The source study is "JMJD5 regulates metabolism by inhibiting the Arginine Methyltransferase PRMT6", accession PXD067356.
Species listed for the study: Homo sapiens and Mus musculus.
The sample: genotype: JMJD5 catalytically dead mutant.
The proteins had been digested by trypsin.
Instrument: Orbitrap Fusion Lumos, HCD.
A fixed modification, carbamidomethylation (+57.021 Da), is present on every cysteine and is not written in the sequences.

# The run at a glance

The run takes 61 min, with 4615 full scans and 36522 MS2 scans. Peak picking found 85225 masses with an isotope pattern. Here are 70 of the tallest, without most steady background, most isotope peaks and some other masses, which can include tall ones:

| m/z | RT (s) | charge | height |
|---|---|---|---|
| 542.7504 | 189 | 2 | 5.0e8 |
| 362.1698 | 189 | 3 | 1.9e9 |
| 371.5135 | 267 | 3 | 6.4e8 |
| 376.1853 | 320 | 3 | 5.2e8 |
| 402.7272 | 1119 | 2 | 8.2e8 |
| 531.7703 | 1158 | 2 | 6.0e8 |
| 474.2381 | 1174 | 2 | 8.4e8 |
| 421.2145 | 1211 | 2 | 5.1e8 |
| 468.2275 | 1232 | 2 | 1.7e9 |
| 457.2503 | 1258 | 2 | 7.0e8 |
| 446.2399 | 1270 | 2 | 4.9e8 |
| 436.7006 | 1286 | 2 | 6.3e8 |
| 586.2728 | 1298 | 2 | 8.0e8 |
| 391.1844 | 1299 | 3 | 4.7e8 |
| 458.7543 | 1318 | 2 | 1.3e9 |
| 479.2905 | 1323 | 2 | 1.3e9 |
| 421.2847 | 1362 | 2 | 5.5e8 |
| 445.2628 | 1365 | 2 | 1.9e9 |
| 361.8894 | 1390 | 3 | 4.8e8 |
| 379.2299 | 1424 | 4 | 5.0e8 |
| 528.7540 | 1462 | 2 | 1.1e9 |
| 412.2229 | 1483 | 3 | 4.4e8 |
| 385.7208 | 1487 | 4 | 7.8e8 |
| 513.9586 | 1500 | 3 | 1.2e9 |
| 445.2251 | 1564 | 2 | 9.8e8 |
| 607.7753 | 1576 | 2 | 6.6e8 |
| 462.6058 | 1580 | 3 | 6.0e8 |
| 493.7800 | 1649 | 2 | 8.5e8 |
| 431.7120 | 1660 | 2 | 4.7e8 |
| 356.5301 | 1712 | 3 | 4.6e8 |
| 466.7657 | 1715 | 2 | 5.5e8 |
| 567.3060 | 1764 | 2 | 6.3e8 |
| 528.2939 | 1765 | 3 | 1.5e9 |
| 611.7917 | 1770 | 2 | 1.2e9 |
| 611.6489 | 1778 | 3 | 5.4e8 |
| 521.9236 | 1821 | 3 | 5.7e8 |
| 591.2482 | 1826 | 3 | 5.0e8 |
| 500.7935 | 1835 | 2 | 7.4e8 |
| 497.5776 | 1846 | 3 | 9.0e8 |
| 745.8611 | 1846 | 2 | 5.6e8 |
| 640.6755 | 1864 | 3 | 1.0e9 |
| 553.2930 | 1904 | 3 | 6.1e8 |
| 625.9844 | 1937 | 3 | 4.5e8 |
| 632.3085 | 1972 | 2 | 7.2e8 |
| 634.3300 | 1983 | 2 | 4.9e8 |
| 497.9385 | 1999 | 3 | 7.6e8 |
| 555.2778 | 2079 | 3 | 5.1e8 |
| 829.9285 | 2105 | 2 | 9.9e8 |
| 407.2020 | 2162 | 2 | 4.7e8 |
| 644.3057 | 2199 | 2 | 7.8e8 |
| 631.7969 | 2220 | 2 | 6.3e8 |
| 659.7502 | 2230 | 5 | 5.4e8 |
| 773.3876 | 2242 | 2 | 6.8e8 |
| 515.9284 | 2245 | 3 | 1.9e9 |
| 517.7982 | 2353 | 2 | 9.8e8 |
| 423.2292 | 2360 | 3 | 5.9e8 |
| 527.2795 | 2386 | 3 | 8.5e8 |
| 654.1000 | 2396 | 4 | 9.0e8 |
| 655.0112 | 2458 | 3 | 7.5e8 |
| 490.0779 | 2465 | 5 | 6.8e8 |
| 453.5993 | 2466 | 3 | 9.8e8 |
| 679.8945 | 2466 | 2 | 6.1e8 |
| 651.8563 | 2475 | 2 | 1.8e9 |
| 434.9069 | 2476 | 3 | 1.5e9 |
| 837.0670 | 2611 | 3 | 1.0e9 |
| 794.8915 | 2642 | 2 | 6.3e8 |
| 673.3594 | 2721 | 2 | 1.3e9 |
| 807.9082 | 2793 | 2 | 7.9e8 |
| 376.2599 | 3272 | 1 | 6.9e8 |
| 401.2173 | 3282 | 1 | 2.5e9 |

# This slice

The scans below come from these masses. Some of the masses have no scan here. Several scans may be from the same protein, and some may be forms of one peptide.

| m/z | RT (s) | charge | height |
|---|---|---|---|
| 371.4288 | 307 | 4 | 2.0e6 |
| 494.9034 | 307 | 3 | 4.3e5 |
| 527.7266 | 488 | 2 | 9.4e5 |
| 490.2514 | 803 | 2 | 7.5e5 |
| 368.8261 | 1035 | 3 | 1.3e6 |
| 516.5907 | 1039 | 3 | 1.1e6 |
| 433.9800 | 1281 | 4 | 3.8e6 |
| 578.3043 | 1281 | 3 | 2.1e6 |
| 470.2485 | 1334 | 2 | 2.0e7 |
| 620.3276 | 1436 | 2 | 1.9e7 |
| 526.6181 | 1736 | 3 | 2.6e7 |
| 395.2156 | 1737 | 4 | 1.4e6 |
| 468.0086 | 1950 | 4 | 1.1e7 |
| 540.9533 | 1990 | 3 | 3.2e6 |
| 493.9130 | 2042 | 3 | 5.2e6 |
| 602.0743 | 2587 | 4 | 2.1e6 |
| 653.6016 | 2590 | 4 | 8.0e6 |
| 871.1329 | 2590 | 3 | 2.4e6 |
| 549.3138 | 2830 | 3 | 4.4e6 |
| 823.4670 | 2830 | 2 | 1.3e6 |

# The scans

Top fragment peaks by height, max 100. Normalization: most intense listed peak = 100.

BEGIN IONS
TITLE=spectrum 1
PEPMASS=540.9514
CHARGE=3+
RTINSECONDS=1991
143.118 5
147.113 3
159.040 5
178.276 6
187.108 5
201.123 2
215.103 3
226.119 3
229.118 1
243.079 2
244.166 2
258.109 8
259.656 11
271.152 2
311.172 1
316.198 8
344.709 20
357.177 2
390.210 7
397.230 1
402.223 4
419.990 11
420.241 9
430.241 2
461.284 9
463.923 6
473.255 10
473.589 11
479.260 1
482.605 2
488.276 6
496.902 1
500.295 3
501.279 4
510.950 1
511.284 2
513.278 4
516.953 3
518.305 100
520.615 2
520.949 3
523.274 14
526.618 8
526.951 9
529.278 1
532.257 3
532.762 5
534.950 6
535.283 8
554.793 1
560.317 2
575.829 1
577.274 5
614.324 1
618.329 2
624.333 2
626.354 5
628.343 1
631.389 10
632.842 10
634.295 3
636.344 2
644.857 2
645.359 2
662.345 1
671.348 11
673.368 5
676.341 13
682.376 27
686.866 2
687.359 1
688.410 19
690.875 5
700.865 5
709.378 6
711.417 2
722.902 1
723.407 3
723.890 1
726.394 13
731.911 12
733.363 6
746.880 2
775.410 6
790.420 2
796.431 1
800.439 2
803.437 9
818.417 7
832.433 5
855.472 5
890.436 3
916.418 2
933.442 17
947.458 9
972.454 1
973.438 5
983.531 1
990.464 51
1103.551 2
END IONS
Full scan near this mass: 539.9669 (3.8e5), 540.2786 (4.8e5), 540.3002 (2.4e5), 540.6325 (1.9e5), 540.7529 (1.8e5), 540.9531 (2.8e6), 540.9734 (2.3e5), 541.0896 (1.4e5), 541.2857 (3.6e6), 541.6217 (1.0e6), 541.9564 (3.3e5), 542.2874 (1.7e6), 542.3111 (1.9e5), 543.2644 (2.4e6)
Rank 1: [+43.0058]-DVVRTGFDGLGGRTK 0.90
Interpreted peaks:
147.113 y1
461.284 y4
518.305 y5
259.656 y5²⁺
631.389 y6
316.198 y6²⁺
688.410 y7
344.709 y7²⁺
803.437 y8
402.223 y8²⁺
554.793 y11²⁺
632.842 y12²⁺
682.376 y13²⁺
731.911 y14²⁺
488.276 y14³⁺
159.040 b1
258.109 b2
357.177 b3
513.278 b4
614.324 b5
671.348 b6
818.417 b7
933.442 b8
990.464 b9
1103.551 b10
500.295 y5-H2O
501.279 y5-NH3
624.333 y12-NH3²⁺
673.368 y13-H2O²⁺
722.902 y14-H2O²⁺
916.418 b8-NH3
972.454 b9-H2O
973.438 b9-NH3
790.420 a7
534.950 precursor-H2O³⁺
535.283 precursor-NH3³⁺
271.152 internal GGR

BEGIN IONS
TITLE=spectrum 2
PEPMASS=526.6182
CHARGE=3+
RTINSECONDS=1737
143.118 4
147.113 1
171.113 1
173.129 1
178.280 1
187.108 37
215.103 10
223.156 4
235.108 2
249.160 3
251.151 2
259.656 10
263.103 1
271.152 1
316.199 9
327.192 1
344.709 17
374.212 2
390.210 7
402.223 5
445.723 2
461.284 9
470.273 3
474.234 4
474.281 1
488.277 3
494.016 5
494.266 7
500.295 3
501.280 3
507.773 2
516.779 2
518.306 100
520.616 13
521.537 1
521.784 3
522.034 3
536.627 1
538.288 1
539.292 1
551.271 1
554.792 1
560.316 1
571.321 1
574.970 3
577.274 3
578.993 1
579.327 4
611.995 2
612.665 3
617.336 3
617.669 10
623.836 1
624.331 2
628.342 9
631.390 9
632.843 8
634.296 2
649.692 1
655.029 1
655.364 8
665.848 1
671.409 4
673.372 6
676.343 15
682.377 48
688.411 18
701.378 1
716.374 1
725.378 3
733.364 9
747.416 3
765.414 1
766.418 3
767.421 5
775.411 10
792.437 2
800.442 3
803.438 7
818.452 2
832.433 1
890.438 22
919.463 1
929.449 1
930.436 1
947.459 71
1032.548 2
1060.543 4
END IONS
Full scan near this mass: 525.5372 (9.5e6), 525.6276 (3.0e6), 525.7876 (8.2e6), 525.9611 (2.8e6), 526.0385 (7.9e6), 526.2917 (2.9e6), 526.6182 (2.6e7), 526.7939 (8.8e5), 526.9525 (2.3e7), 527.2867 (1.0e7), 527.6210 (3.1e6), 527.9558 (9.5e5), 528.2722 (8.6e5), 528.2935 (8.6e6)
Compared with scan 1, this peptide measures about 43.00 Da lighter. Shared peaks include that scan's y7, y7²⁺, y8, y8²⁺, y11²⁺, y12²⁺, y13²⁺ and y14³⁺. Moved by the same mass: scan 1's b2 to 215.103, b4 to 470.273, b5 to 571.321, b6 to 628.342, b7 to 775.411.
Rank 1: DVVRTGFDGLGGRTK 0.99
Interpreted peaks:
147.113 y1
461.284 y4
518.306 y5
259.656 y5²⁺
631.390 y6
316.199 y6²⁺
688.411 y7
344.709 y7²⁺
803.438 y8
402.223 y8²⁺
554.792 y11²⁺
632.843 y12²⁺
682.377 y13²⁺
488.277 y14³⁺
215.103 b2
470.273 b4
571.321 b5
628.342 b6
775.411 b7
890.438 b8
445.723 b8²⁺
947.459 b9
474.234 b9²⁺
1060.543 b10
665.848 b13²⁺
716.374 b14²⁺
500.295 y5-H2O
501.280 y5-NH3
623.836 y12-H2O²⁺
624.331 y12-NH3²⁺
673.372 y13-H2O²⁺
929.449 b9-H2O
930.436 b9-NH3
187.108 a2
747.416 a7
919.463 a9
1032.548 a10
520.616 precursor-H2O³⁺
143.118 internal GL-CO
171.113 internal GL
235.108 internal FD-CO
263.103 internal FD
271.152 internal GGR

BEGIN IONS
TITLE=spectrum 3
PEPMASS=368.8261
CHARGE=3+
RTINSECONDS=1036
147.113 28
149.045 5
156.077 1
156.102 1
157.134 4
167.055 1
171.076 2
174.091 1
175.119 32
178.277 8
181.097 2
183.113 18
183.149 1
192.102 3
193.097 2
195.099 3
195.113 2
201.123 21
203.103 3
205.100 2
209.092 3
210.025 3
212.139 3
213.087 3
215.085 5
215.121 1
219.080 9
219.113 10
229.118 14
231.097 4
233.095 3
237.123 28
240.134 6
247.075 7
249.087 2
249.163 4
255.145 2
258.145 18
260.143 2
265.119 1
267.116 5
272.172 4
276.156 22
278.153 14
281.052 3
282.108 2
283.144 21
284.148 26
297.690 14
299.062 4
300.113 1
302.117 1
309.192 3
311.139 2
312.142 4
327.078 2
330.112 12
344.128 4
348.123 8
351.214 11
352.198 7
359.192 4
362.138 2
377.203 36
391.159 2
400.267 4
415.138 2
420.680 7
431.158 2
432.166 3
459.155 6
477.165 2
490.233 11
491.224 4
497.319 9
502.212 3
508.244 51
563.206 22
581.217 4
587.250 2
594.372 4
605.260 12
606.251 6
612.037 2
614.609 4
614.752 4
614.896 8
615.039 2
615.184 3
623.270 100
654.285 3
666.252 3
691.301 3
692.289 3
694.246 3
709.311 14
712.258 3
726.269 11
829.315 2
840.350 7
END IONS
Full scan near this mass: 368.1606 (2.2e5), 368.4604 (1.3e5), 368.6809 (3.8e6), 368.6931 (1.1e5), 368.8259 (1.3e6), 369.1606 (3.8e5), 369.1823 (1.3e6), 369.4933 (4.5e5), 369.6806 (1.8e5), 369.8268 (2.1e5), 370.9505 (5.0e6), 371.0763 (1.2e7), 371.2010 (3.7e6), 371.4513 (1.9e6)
Rank 1: TYMCRDMK 0.75
Interpreted peaks:
147.113 y1
278.153 y2
709.311 y5
840.350 y6
420.680 y6²⁺
502.212 y7²⁺
265.119 b2
260.143 y2-H2O
691.301 y5-H2O
692.289 y5-NH3
237.123 a2

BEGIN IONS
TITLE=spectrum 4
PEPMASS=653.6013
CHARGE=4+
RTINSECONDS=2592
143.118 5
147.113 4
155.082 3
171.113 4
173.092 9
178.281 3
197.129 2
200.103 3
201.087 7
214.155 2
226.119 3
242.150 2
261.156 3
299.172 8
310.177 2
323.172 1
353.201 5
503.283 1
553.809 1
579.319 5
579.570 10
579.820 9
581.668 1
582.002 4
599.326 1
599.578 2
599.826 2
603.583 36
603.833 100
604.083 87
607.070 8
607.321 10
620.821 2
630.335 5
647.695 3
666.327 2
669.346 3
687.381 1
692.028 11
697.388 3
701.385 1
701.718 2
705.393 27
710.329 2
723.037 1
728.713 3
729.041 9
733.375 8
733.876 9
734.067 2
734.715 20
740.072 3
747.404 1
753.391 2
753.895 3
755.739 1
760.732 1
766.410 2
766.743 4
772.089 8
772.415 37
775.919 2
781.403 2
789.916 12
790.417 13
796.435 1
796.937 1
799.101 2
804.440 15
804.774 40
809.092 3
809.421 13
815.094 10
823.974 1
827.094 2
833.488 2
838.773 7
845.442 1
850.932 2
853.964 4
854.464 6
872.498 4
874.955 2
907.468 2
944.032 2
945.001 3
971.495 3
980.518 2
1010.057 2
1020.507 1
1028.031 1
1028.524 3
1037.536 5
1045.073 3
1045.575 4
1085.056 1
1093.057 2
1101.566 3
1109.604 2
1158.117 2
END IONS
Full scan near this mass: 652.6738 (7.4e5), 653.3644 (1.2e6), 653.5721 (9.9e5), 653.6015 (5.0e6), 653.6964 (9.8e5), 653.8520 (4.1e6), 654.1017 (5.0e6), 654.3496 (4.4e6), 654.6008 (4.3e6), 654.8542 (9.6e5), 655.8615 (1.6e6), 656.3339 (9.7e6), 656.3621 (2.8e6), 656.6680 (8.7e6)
Rank 1: AEPPQAMNALMRLNQLKPGLQYK 0.90
Interpreted peaks:
147.113 y1
310.177 y2
705.393 y6
353.201 y6²⁺
833.488 y7
944.032 y16²⁺
1045.073 y18²⁺
772.089 y20³⁺
579.319 y20⁴⁺
804.440 y21³⁺
603.583 y21⁴⁺
201.087 b2
945.001 b17-H2O²⁺
173.092 a2
579.570 y20⁴⁺ 13C
579.820 y20⁴⁺ 13C2
603.833 y21⁴⁺ 13C
604.083 y21⁴⁺ 13C2
804.774 y21³⁺ 13C
1045.575 y18²⁺ 13C

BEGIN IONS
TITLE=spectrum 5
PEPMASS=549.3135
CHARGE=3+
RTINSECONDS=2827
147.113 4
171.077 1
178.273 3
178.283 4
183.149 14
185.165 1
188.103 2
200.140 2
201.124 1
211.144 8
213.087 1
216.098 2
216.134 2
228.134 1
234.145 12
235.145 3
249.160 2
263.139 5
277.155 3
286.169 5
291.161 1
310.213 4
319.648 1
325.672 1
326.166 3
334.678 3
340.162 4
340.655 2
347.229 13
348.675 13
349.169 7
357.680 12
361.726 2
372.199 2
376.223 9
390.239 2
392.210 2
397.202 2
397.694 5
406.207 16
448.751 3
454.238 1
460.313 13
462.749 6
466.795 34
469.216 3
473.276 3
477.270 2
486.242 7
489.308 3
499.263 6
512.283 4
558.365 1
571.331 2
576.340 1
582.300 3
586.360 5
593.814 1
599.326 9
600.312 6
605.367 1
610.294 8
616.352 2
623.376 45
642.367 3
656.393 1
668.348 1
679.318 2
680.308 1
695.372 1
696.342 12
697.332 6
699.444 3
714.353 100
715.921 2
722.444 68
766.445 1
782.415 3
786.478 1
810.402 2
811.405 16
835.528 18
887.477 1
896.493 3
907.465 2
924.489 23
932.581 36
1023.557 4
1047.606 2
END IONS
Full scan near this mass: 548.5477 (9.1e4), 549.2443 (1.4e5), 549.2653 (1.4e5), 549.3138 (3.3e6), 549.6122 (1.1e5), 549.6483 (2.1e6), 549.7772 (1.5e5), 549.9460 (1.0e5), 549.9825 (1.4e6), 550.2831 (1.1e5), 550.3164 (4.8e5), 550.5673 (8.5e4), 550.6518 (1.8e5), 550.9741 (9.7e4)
Rank 1: NTRNLDPLVYLLSK 0.99
Interpreted peaks:
147.113 y1
234.145 y2
347.229 y3
460.313 y4
623.376 y5
722.444 y6
361.726 y6²⁺
835.528 y7
932.581 y8
466.795 y8²⁺
1047.606 y9
715.921 y12²⁺
766.445 y13²⁺
216.098 b2
372.199 b3
486.242 b4
599.326 b5
714.353 b6
357.680 b6²⁺
811.405 b7
406.207 b7²⁺
924.489 b8
462.749 b8²⁺
1023.557 b9
512.283 b9²⁺
593.814 b10²⁺
216.134 y2-H2O
605.367 y5-H2O
469.216 b4-NH3
582.300 b5-NH3
291.161 b5-H2O²⁺
696.342 b6-H2O
697.332 b6-NH3
348.675 b6-H2O²⁺
349.169 b6-NH3²⁺
397.202 b7-H2O²⁺
397.694 b7-NH3²⁺
907.465 b8-NH3
454.238 b8-NH3²⁺
188.103 a2
571.331 a5
896.493 a8
183.149 internal PL-CO
200.140 internal NL-CO
201.124 internal LS
211.144 internal PL
213.087 internal DP
228.134 internal NL
235.145 internal VY-CO
249.160 internal YL-CO
263.139 internal VY
277.155 internal YL
310.213 internal PLV
376.223 internal LVY
390.239 internal YLL
473.276 internal PLVY
477.270 internal YLLS
489.308 internal LVYL
499.263 internal RNLD
586.360 internal PLVYL
699.444 internal PLVYLL

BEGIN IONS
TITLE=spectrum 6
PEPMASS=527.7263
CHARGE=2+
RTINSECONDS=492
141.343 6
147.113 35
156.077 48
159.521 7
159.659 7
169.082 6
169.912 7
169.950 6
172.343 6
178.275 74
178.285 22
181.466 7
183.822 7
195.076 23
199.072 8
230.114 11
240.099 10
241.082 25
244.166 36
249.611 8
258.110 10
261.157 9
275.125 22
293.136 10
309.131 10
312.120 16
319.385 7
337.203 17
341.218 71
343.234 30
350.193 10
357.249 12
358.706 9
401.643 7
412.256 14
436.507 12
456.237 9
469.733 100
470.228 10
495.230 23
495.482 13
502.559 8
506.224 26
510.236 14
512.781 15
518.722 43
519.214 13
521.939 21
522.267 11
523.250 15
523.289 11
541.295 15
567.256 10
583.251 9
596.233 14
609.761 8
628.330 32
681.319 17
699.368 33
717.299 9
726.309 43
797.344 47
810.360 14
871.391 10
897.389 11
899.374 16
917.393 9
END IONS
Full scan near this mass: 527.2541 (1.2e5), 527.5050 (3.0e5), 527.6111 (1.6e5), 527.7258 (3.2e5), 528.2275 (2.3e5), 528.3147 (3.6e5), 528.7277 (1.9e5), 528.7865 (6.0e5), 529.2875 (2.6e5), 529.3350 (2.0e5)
Rank 1: QEASES[+79.9663]PVK 0.99
Interpreted peaks:
147.113 y1
343.234 y3
510.236 y4
726.309 y6
797.344 y7
258.110 b2
412.256 y4-H3PO4
541.295 y5-H3PO4
628.330 y6-H3PO4
699.368 y7-H3PO4
240.099 b2-H2O
241.082 b2-NH3
312.120 b3-NH3
810.360 b8-H3PO4
230.114 a2
518.722 precursor-H2O²⁺
519.214 precursor-NH3²⁺

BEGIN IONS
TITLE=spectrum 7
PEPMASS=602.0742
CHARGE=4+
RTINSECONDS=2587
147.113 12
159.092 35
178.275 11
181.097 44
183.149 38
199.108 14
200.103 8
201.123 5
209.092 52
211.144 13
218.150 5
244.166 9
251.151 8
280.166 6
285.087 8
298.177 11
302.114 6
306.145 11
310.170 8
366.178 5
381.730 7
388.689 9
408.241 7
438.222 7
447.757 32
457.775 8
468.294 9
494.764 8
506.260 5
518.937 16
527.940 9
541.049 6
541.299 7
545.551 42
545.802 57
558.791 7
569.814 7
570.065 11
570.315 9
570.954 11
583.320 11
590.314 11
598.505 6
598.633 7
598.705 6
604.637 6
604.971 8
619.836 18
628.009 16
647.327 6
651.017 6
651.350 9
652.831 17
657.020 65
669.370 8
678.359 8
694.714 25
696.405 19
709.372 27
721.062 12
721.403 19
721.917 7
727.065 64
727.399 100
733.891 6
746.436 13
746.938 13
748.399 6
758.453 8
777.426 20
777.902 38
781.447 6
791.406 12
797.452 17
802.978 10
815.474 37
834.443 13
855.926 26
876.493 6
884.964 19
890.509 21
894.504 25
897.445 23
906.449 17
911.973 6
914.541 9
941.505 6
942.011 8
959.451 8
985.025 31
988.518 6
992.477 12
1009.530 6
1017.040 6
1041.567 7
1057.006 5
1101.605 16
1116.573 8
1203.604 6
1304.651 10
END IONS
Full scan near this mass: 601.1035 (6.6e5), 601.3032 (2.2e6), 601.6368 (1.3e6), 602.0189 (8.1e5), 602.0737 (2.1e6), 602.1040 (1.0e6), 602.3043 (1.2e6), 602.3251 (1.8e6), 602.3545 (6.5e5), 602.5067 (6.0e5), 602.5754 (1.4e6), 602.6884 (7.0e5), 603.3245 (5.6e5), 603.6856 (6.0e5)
Rank 1: EPPLSLTIHLTSPVVREEMEK 0.99
Interpreted peaks:
147.113 y1
1116.573 y9
558.791 y9²⁺
1203.604 y10
1304.651 y11
652.831 y11²⁺
709.372 y12²⁺
777.902 y13²⁺
518.937 y13³⁺
834.443 y14²⁺
884.964 y15²⁺
590.314 y15³⁺
941.505 y16²⁺
628.009 y16³⁺
985.025 y17²⁺
657.020 y17³⁺
1041.567 y18²⁺
694.714 y18³⁺
727.065 y19³⁺
545.551 y19⁴⁺
569.814 y20⁴⁺
209.092 b2-H2O
306.145 b3-H2O
506.260 b5-H2O
199.108 a2
280.166 internal PLS-H2O
298.177 internal PLS
545.802 y19⁴⁺ 13C
570.065 y20⁴⁺ 13C
570.315 y20⁴⁺ 13C2
727.399 y19³⁺ 13C
942.011 y16²⁺ 13C

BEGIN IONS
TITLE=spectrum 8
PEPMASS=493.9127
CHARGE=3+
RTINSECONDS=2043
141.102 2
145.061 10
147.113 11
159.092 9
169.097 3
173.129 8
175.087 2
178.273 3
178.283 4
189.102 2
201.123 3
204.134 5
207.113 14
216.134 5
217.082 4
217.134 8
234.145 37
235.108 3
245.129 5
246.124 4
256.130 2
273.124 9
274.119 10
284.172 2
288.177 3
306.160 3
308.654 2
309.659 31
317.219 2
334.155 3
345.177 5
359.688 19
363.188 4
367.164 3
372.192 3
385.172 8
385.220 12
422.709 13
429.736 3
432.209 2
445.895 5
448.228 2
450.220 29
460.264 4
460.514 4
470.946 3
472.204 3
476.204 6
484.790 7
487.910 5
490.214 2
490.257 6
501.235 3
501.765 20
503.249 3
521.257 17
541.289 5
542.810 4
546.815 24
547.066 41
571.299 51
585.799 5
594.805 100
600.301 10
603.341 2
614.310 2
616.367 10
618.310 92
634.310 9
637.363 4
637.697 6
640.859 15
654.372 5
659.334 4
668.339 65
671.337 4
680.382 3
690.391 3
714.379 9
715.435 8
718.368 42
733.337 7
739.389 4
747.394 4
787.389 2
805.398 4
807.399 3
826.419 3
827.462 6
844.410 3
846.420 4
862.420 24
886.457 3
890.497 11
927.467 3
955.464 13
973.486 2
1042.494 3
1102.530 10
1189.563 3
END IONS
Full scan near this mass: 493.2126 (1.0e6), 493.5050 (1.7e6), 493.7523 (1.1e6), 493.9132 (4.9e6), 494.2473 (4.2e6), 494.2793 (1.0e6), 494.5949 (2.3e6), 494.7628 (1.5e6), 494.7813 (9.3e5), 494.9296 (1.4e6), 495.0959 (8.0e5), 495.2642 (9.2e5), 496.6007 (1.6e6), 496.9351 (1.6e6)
Rank 1: GSFWRIDPASESK 0.99
Interpreted peaks:
147.113 y1
234.145 y2
363.188 y3
450.220 y4
521.257 y5
618.310 y6
309.659 y6²⁺
733.337 y7
846.420 y8
501.765 y9²⁺
594.805 y10²⁺
668.339 y11²⁺
445.895 y11³⁺
145.061 b2
634.310 b5
747.394 b6
862.420 b7
216.134 y2-H2O
345.177 y3-H2O
432.209 y4-H2O
503.249 y5-H2O
600.301 y6-H2O
585.799 y10-H2O²⁺
659.334 y11-H2O²⁺
274.119 b3-H2O
308.654 b5-H2O²⁺
844.410 b7-H2O
422.709 b7-H2O²⁺
487.910 precursor-H2O³⁺
141.102 internal PA-CO
169.097 internal PA
207.113 internal SF-CO
217.082 internal SE
235.108 internal SF
256.130 internal PAS
306.160 internal FW-CO
334.155 internal FW
385.172 internal PASE
385.220 internal RID
472.204 internal PASES
490.257 internal FWR
571.299 internal WRID
603.341 internal FWRI
159.092 imm W
Another precursor seems to contribute: TVLRDEIIAWHK, charge 3, m/z 494.28; its peaks: b2 201.123, y2 284.172, y4 541.289, y5 654.372, b6 714.379, b7 827.462

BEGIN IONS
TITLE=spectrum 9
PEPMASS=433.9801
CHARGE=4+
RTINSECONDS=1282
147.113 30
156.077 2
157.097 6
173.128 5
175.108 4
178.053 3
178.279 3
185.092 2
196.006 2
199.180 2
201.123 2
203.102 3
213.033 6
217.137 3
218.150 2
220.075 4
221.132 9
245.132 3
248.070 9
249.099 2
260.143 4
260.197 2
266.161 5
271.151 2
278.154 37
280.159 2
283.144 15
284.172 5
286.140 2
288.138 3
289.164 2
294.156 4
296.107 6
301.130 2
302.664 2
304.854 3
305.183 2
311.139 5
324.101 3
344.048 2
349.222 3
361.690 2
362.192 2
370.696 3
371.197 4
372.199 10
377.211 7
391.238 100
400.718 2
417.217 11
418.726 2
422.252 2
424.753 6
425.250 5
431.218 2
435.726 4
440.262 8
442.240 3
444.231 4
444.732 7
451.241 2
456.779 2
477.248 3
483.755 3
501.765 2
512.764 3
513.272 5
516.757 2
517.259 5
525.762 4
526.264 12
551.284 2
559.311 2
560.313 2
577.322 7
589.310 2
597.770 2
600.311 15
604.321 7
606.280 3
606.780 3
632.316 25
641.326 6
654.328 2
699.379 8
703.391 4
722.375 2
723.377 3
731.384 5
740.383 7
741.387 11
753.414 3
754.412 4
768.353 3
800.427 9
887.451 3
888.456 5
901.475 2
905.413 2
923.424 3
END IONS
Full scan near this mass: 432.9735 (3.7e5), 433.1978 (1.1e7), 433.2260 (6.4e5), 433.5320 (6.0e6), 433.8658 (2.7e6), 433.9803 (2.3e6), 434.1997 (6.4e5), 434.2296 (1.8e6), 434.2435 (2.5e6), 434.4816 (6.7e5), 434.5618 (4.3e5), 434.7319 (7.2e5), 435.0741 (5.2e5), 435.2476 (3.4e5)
Rank 1: NRTPYVTTTVSAHSAK 0.99
Interpreted peaks:
147.113 y1
218.150 y2
305.183 y3
442.240 y4
600.311 y6
699.379 y7
800.427 y8
400.718 y8²⁺
901.475 y9
451.241 y9²⁺
501.765 y10²⁺
271.151 b2
372.199 b3
632.316 b5
731.384 b6
201.123 y2-NH3
604.321 a5
703.391 a6
Another precursor seems to contribute: SCYFYHGVHK, charge 3, m/z 433.20; its peaks: b2 248.070, y2 284.172, y4 440.262, y5 577.322, y6 740.383, y7 887.451

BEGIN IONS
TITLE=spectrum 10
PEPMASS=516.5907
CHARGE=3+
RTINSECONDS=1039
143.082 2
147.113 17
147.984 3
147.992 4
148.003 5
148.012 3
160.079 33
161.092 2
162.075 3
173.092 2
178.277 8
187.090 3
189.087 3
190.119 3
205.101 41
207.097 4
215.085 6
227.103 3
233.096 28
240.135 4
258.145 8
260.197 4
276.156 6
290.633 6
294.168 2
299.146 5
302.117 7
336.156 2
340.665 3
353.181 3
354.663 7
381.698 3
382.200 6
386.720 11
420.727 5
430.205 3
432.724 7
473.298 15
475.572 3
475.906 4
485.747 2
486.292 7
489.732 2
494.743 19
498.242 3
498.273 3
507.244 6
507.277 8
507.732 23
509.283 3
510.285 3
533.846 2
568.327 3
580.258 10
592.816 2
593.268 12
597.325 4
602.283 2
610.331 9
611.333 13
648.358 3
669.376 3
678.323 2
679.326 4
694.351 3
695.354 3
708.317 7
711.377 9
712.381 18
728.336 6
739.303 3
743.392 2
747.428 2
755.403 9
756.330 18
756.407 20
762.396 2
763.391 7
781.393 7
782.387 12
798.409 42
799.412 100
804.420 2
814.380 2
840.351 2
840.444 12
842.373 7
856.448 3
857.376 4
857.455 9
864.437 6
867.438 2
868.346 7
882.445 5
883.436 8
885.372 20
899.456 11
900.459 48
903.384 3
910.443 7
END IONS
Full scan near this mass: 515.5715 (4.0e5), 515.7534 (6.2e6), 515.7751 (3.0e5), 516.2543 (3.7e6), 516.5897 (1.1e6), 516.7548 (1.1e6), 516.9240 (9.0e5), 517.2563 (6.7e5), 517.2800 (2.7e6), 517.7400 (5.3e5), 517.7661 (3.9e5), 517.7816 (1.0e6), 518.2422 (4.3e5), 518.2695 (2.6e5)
Rank 1: RHNGDQPEQPELK 0.90
Interpreted peaks:
147.113 y1
260.197 y2
486.292 y4
743.392 y6
840.444 y7
420.727 y7²⁺
294.168 b2
580.258 b5
290.633 b5²⁺
708.317 b6
354.663 b6²⁺
597.325 y5-NH3
276.156 b2-H2O

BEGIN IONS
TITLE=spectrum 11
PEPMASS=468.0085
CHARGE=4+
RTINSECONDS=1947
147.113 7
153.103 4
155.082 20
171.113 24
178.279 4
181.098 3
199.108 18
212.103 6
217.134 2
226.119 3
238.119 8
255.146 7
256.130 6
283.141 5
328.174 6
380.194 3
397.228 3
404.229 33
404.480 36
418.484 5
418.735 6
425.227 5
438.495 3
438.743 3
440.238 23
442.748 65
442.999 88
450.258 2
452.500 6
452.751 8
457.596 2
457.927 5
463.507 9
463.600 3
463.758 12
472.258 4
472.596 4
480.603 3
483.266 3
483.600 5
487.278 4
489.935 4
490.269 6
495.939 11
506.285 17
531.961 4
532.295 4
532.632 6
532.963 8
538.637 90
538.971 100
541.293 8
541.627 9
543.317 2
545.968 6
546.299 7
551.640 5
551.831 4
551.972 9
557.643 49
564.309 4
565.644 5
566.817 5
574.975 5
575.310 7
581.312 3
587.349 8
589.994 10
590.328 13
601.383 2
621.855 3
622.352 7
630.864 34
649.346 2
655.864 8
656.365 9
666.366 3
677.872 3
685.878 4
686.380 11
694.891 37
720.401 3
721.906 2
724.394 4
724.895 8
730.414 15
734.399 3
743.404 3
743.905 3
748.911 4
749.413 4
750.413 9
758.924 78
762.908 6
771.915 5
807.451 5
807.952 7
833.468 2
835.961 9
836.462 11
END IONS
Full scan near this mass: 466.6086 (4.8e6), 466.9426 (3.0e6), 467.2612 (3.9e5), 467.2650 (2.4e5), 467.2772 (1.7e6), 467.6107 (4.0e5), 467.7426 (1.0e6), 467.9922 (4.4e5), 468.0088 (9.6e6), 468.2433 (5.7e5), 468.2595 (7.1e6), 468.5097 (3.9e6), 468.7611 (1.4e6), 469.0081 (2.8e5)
Rank 1: TPGPGAQSALRALARSGMK 0.99
Interpreted peaks:
147.113 y1
649.346 y6
833.468 y8
551.831 y10²⁺
587.349 y11²⁺
630.864 y12²⁺
694.891 y13²⁺
463.600 y13³⁺
730.414 y14²⁺
487.278 y14³⁺
758.924 y15²⁺
506.285 y15³⁺
807.451 y16²⁺
538.637 y16³⁺
404.229 y16⁴⁺
835.961 y17²⁺
557.643 y17³⁺
418.484 y17⁴⁺
589.994 y18³⁺
442.748 y18⁴⁺
199.108 b2
256.130 b3
574.975 b18³⁺
543.317 y10-NH3²⁺
621.855 y12-H2O²⁺
622.352 y12-NH3²⁺
686.380 y13-NH3²⁺
721.906 y14-NH3²⁺
750.413 y15-NH3²⁺
181.098 b2-H2O
238.119 b3-H2O
171.113 a2
463.507 precursor-H2O⁴⁺
463.758 precursor-NH3⁴⁺
155.082 internal PG
212.103 internal GPG
226.119 internal PGA
283.141 internal GPGA
380.194 internal PGPGA
404.480 y16⁴⁺ 13C
418.735 y17⁴⁺ 13C
442.999 y18⁴⁺ 13C
538.971 y16³⁺ 13C
575.310 b18³⁺ 13C
590.328 y18³⁺ 13C
807.952 y16²⁺ 13C
836.462 y17²⁺ 13C

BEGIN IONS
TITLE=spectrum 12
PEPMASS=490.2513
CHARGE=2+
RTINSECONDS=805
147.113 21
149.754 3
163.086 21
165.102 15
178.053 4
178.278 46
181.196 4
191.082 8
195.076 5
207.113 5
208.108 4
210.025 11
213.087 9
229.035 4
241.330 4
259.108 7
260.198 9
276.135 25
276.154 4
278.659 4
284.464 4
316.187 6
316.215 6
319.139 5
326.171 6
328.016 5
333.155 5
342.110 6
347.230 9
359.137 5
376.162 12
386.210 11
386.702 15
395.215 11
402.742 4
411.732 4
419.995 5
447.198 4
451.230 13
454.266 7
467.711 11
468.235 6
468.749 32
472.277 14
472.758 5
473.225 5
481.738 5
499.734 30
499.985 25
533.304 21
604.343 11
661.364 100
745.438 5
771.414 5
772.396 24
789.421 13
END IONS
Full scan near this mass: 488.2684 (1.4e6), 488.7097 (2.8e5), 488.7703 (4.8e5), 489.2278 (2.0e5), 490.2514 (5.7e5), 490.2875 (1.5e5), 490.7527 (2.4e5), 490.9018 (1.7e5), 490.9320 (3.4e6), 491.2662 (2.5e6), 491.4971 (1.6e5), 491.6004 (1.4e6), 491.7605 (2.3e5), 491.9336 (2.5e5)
Rank 1: [+43.0058]-FQGAGSNKK 0.90
Interpreted peaks:
147.113 y1
533.304 y5
604.343 y6
661.364 y7
789.421 y8
395.215 y8²⁺
191.082 b1
319.139 b2
376.162 b3
447.198 b4
771.414 y8-H2O
772.396 y8-NH3
386.210 y8-H2O²⁺
386.702 y8-NH3²⁺
359.137 b3-NH3
163.086 a1
481.738 precursor-NH3²⁺

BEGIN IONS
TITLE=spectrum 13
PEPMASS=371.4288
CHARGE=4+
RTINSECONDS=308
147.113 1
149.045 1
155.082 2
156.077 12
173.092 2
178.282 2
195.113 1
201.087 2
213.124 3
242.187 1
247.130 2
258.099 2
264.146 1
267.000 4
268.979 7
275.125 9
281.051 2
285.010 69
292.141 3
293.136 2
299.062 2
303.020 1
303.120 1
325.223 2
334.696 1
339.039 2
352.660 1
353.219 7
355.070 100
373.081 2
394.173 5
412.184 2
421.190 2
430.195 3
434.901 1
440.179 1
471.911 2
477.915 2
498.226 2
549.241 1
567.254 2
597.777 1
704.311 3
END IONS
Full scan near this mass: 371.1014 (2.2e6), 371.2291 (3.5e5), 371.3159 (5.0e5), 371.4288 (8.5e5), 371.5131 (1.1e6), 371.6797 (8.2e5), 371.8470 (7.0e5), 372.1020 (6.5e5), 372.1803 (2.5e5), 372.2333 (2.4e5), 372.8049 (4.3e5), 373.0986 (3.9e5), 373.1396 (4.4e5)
Rank 1: AEAQENGDHREVK 0.90
Interpreted peaks:
147.113 y1
334.696 y5²⁺
201.087 b2
597.777 y10-NH3²⁺
173.092 a2

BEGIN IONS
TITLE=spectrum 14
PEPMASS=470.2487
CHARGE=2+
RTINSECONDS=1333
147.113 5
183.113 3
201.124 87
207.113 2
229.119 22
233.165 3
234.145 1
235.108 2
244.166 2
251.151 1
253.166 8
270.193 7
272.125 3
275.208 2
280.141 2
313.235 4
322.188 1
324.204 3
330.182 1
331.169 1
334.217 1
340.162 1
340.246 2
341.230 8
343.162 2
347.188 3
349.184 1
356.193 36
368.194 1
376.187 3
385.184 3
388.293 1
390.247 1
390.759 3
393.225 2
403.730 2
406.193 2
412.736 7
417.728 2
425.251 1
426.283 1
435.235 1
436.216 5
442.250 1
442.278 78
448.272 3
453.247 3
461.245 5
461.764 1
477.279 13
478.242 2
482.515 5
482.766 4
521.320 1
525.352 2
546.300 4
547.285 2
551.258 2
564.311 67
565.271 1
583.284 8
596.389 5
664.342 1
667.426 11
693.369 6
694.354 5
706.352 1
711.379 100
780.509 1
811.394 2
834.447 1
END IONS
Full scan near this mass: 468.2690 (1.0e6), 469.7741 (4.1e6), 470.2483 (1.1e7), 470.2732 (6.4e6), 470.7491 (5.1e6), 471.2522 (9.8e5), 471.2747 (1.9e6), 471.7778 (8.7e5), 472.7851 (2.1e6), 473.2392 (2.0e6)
Rank 1: DLFSSRSK 0.99
Interpreted peaks:
147.113 y1
234.145 y2
390.247 y3
477.279 y4
564.311 y5
711.379 y6
356.193 y6²⁺
412.736 y7²⁺
229.119 b2
376.187 b3
706.352 b6
546.300 y5-H2O
547.285 y5-NH3
693.369 y6-H2O
694.354 y6-NH3
347.188 y6-H2O²⁺
403.730 y7-H2O²⁺
201.124 a2
461.245 precursor-H2O²⁺
207.113 internal FS-CO
235.108 internal FS
478.242 internal FSSR

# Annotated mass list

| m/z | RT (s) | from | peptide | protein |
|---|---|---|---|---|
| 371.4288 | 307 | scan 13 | AEAQENGDHREVK | FOXK2 |
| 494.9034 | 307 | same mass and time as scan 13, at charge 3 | AEAQENGDHREVK | FOXK2 |
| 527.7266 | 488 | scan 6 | QEASES[+79.9663]PVK | FOXK2 |
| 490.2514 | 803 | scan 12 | [+43.0058]-FQGAGSNKK | ILF3 |
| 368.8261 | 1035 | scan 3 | TYMCRDMK (uncertain) | RC3H1, if the peptide is right |
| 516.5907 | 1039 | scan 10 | RHNGDQPEQPELK | FOXK2 |
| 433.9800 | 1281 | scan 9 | NRTPYVTTTVSAHSAK | TUBGCP2 |
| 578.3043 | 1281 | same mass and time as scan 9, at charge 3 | NRTPYVTTTVSAHSAK | TUBGCP2 |
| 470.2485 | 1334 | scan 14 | DLFSSRSK | TRAIP |
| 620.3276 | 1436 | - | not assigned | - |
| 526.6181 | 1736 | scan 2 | DVVRTGFDGLGGRTK | TRAIP |
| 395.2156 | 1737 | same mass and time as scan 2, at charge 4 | DVVRTGFDGLGGRTK | TRAIP |
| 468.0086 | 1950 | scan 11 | TPGPGAQSALRALARSGMK | RPS14 |
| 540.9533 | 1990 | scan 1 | [+43.0058]-DVVRTGFDGLGGRTK | TRAIP |
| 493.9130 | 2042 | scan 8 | GSFWRIDPASESK | FOXK2 |
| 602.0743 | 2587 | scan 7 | EPPLSLTIHLTSPVVREEMEK | ILF3 |
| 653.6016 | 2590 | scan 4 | AEPPQAMNALMRLNQLKPGLQYK | ILF3 |
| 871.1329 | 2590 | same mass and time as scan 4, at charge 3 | AEPPQAMNALMRLNQLKPGLQYK | ILF3 |
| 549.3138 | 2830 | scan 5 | NTRNLDPLVYLLSK | TUBGCP2 |
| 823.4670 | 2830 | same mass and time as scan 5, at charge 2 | NTRNLDPLVYLLSK | TUBGCP2 |

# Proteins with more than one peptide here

- Scans 1, 2 and 14: 2 peptides of E3 ubiquitin-protein ligase TRAIP (TRAIP, Q9BWF2). These scans cover residues 228-235 and 411-425 of its 469 residues.
- Scans 4, 7 and 12: 3 peptides of Interleukin enhancer-binding factor 3 (ILF3, Q12906). These scans cover residues 162-182, 397-419 and 566-574 of its 894 residues.
- Scans 5 and 9: 2 peptides of Gamma-tubulin complex component 2 (TUBGCP2, Q9BSJ2). These scans cover residues 35-50 and 74-87 of its 902 residues.
- Scans 6, 8, 10 and 13: 4 peptides of Forkhead box protein K2 (FOXK2, Q01167). These scans cover residues 165-173, 329-341, 513-525 and 618-630 of its 660 residues.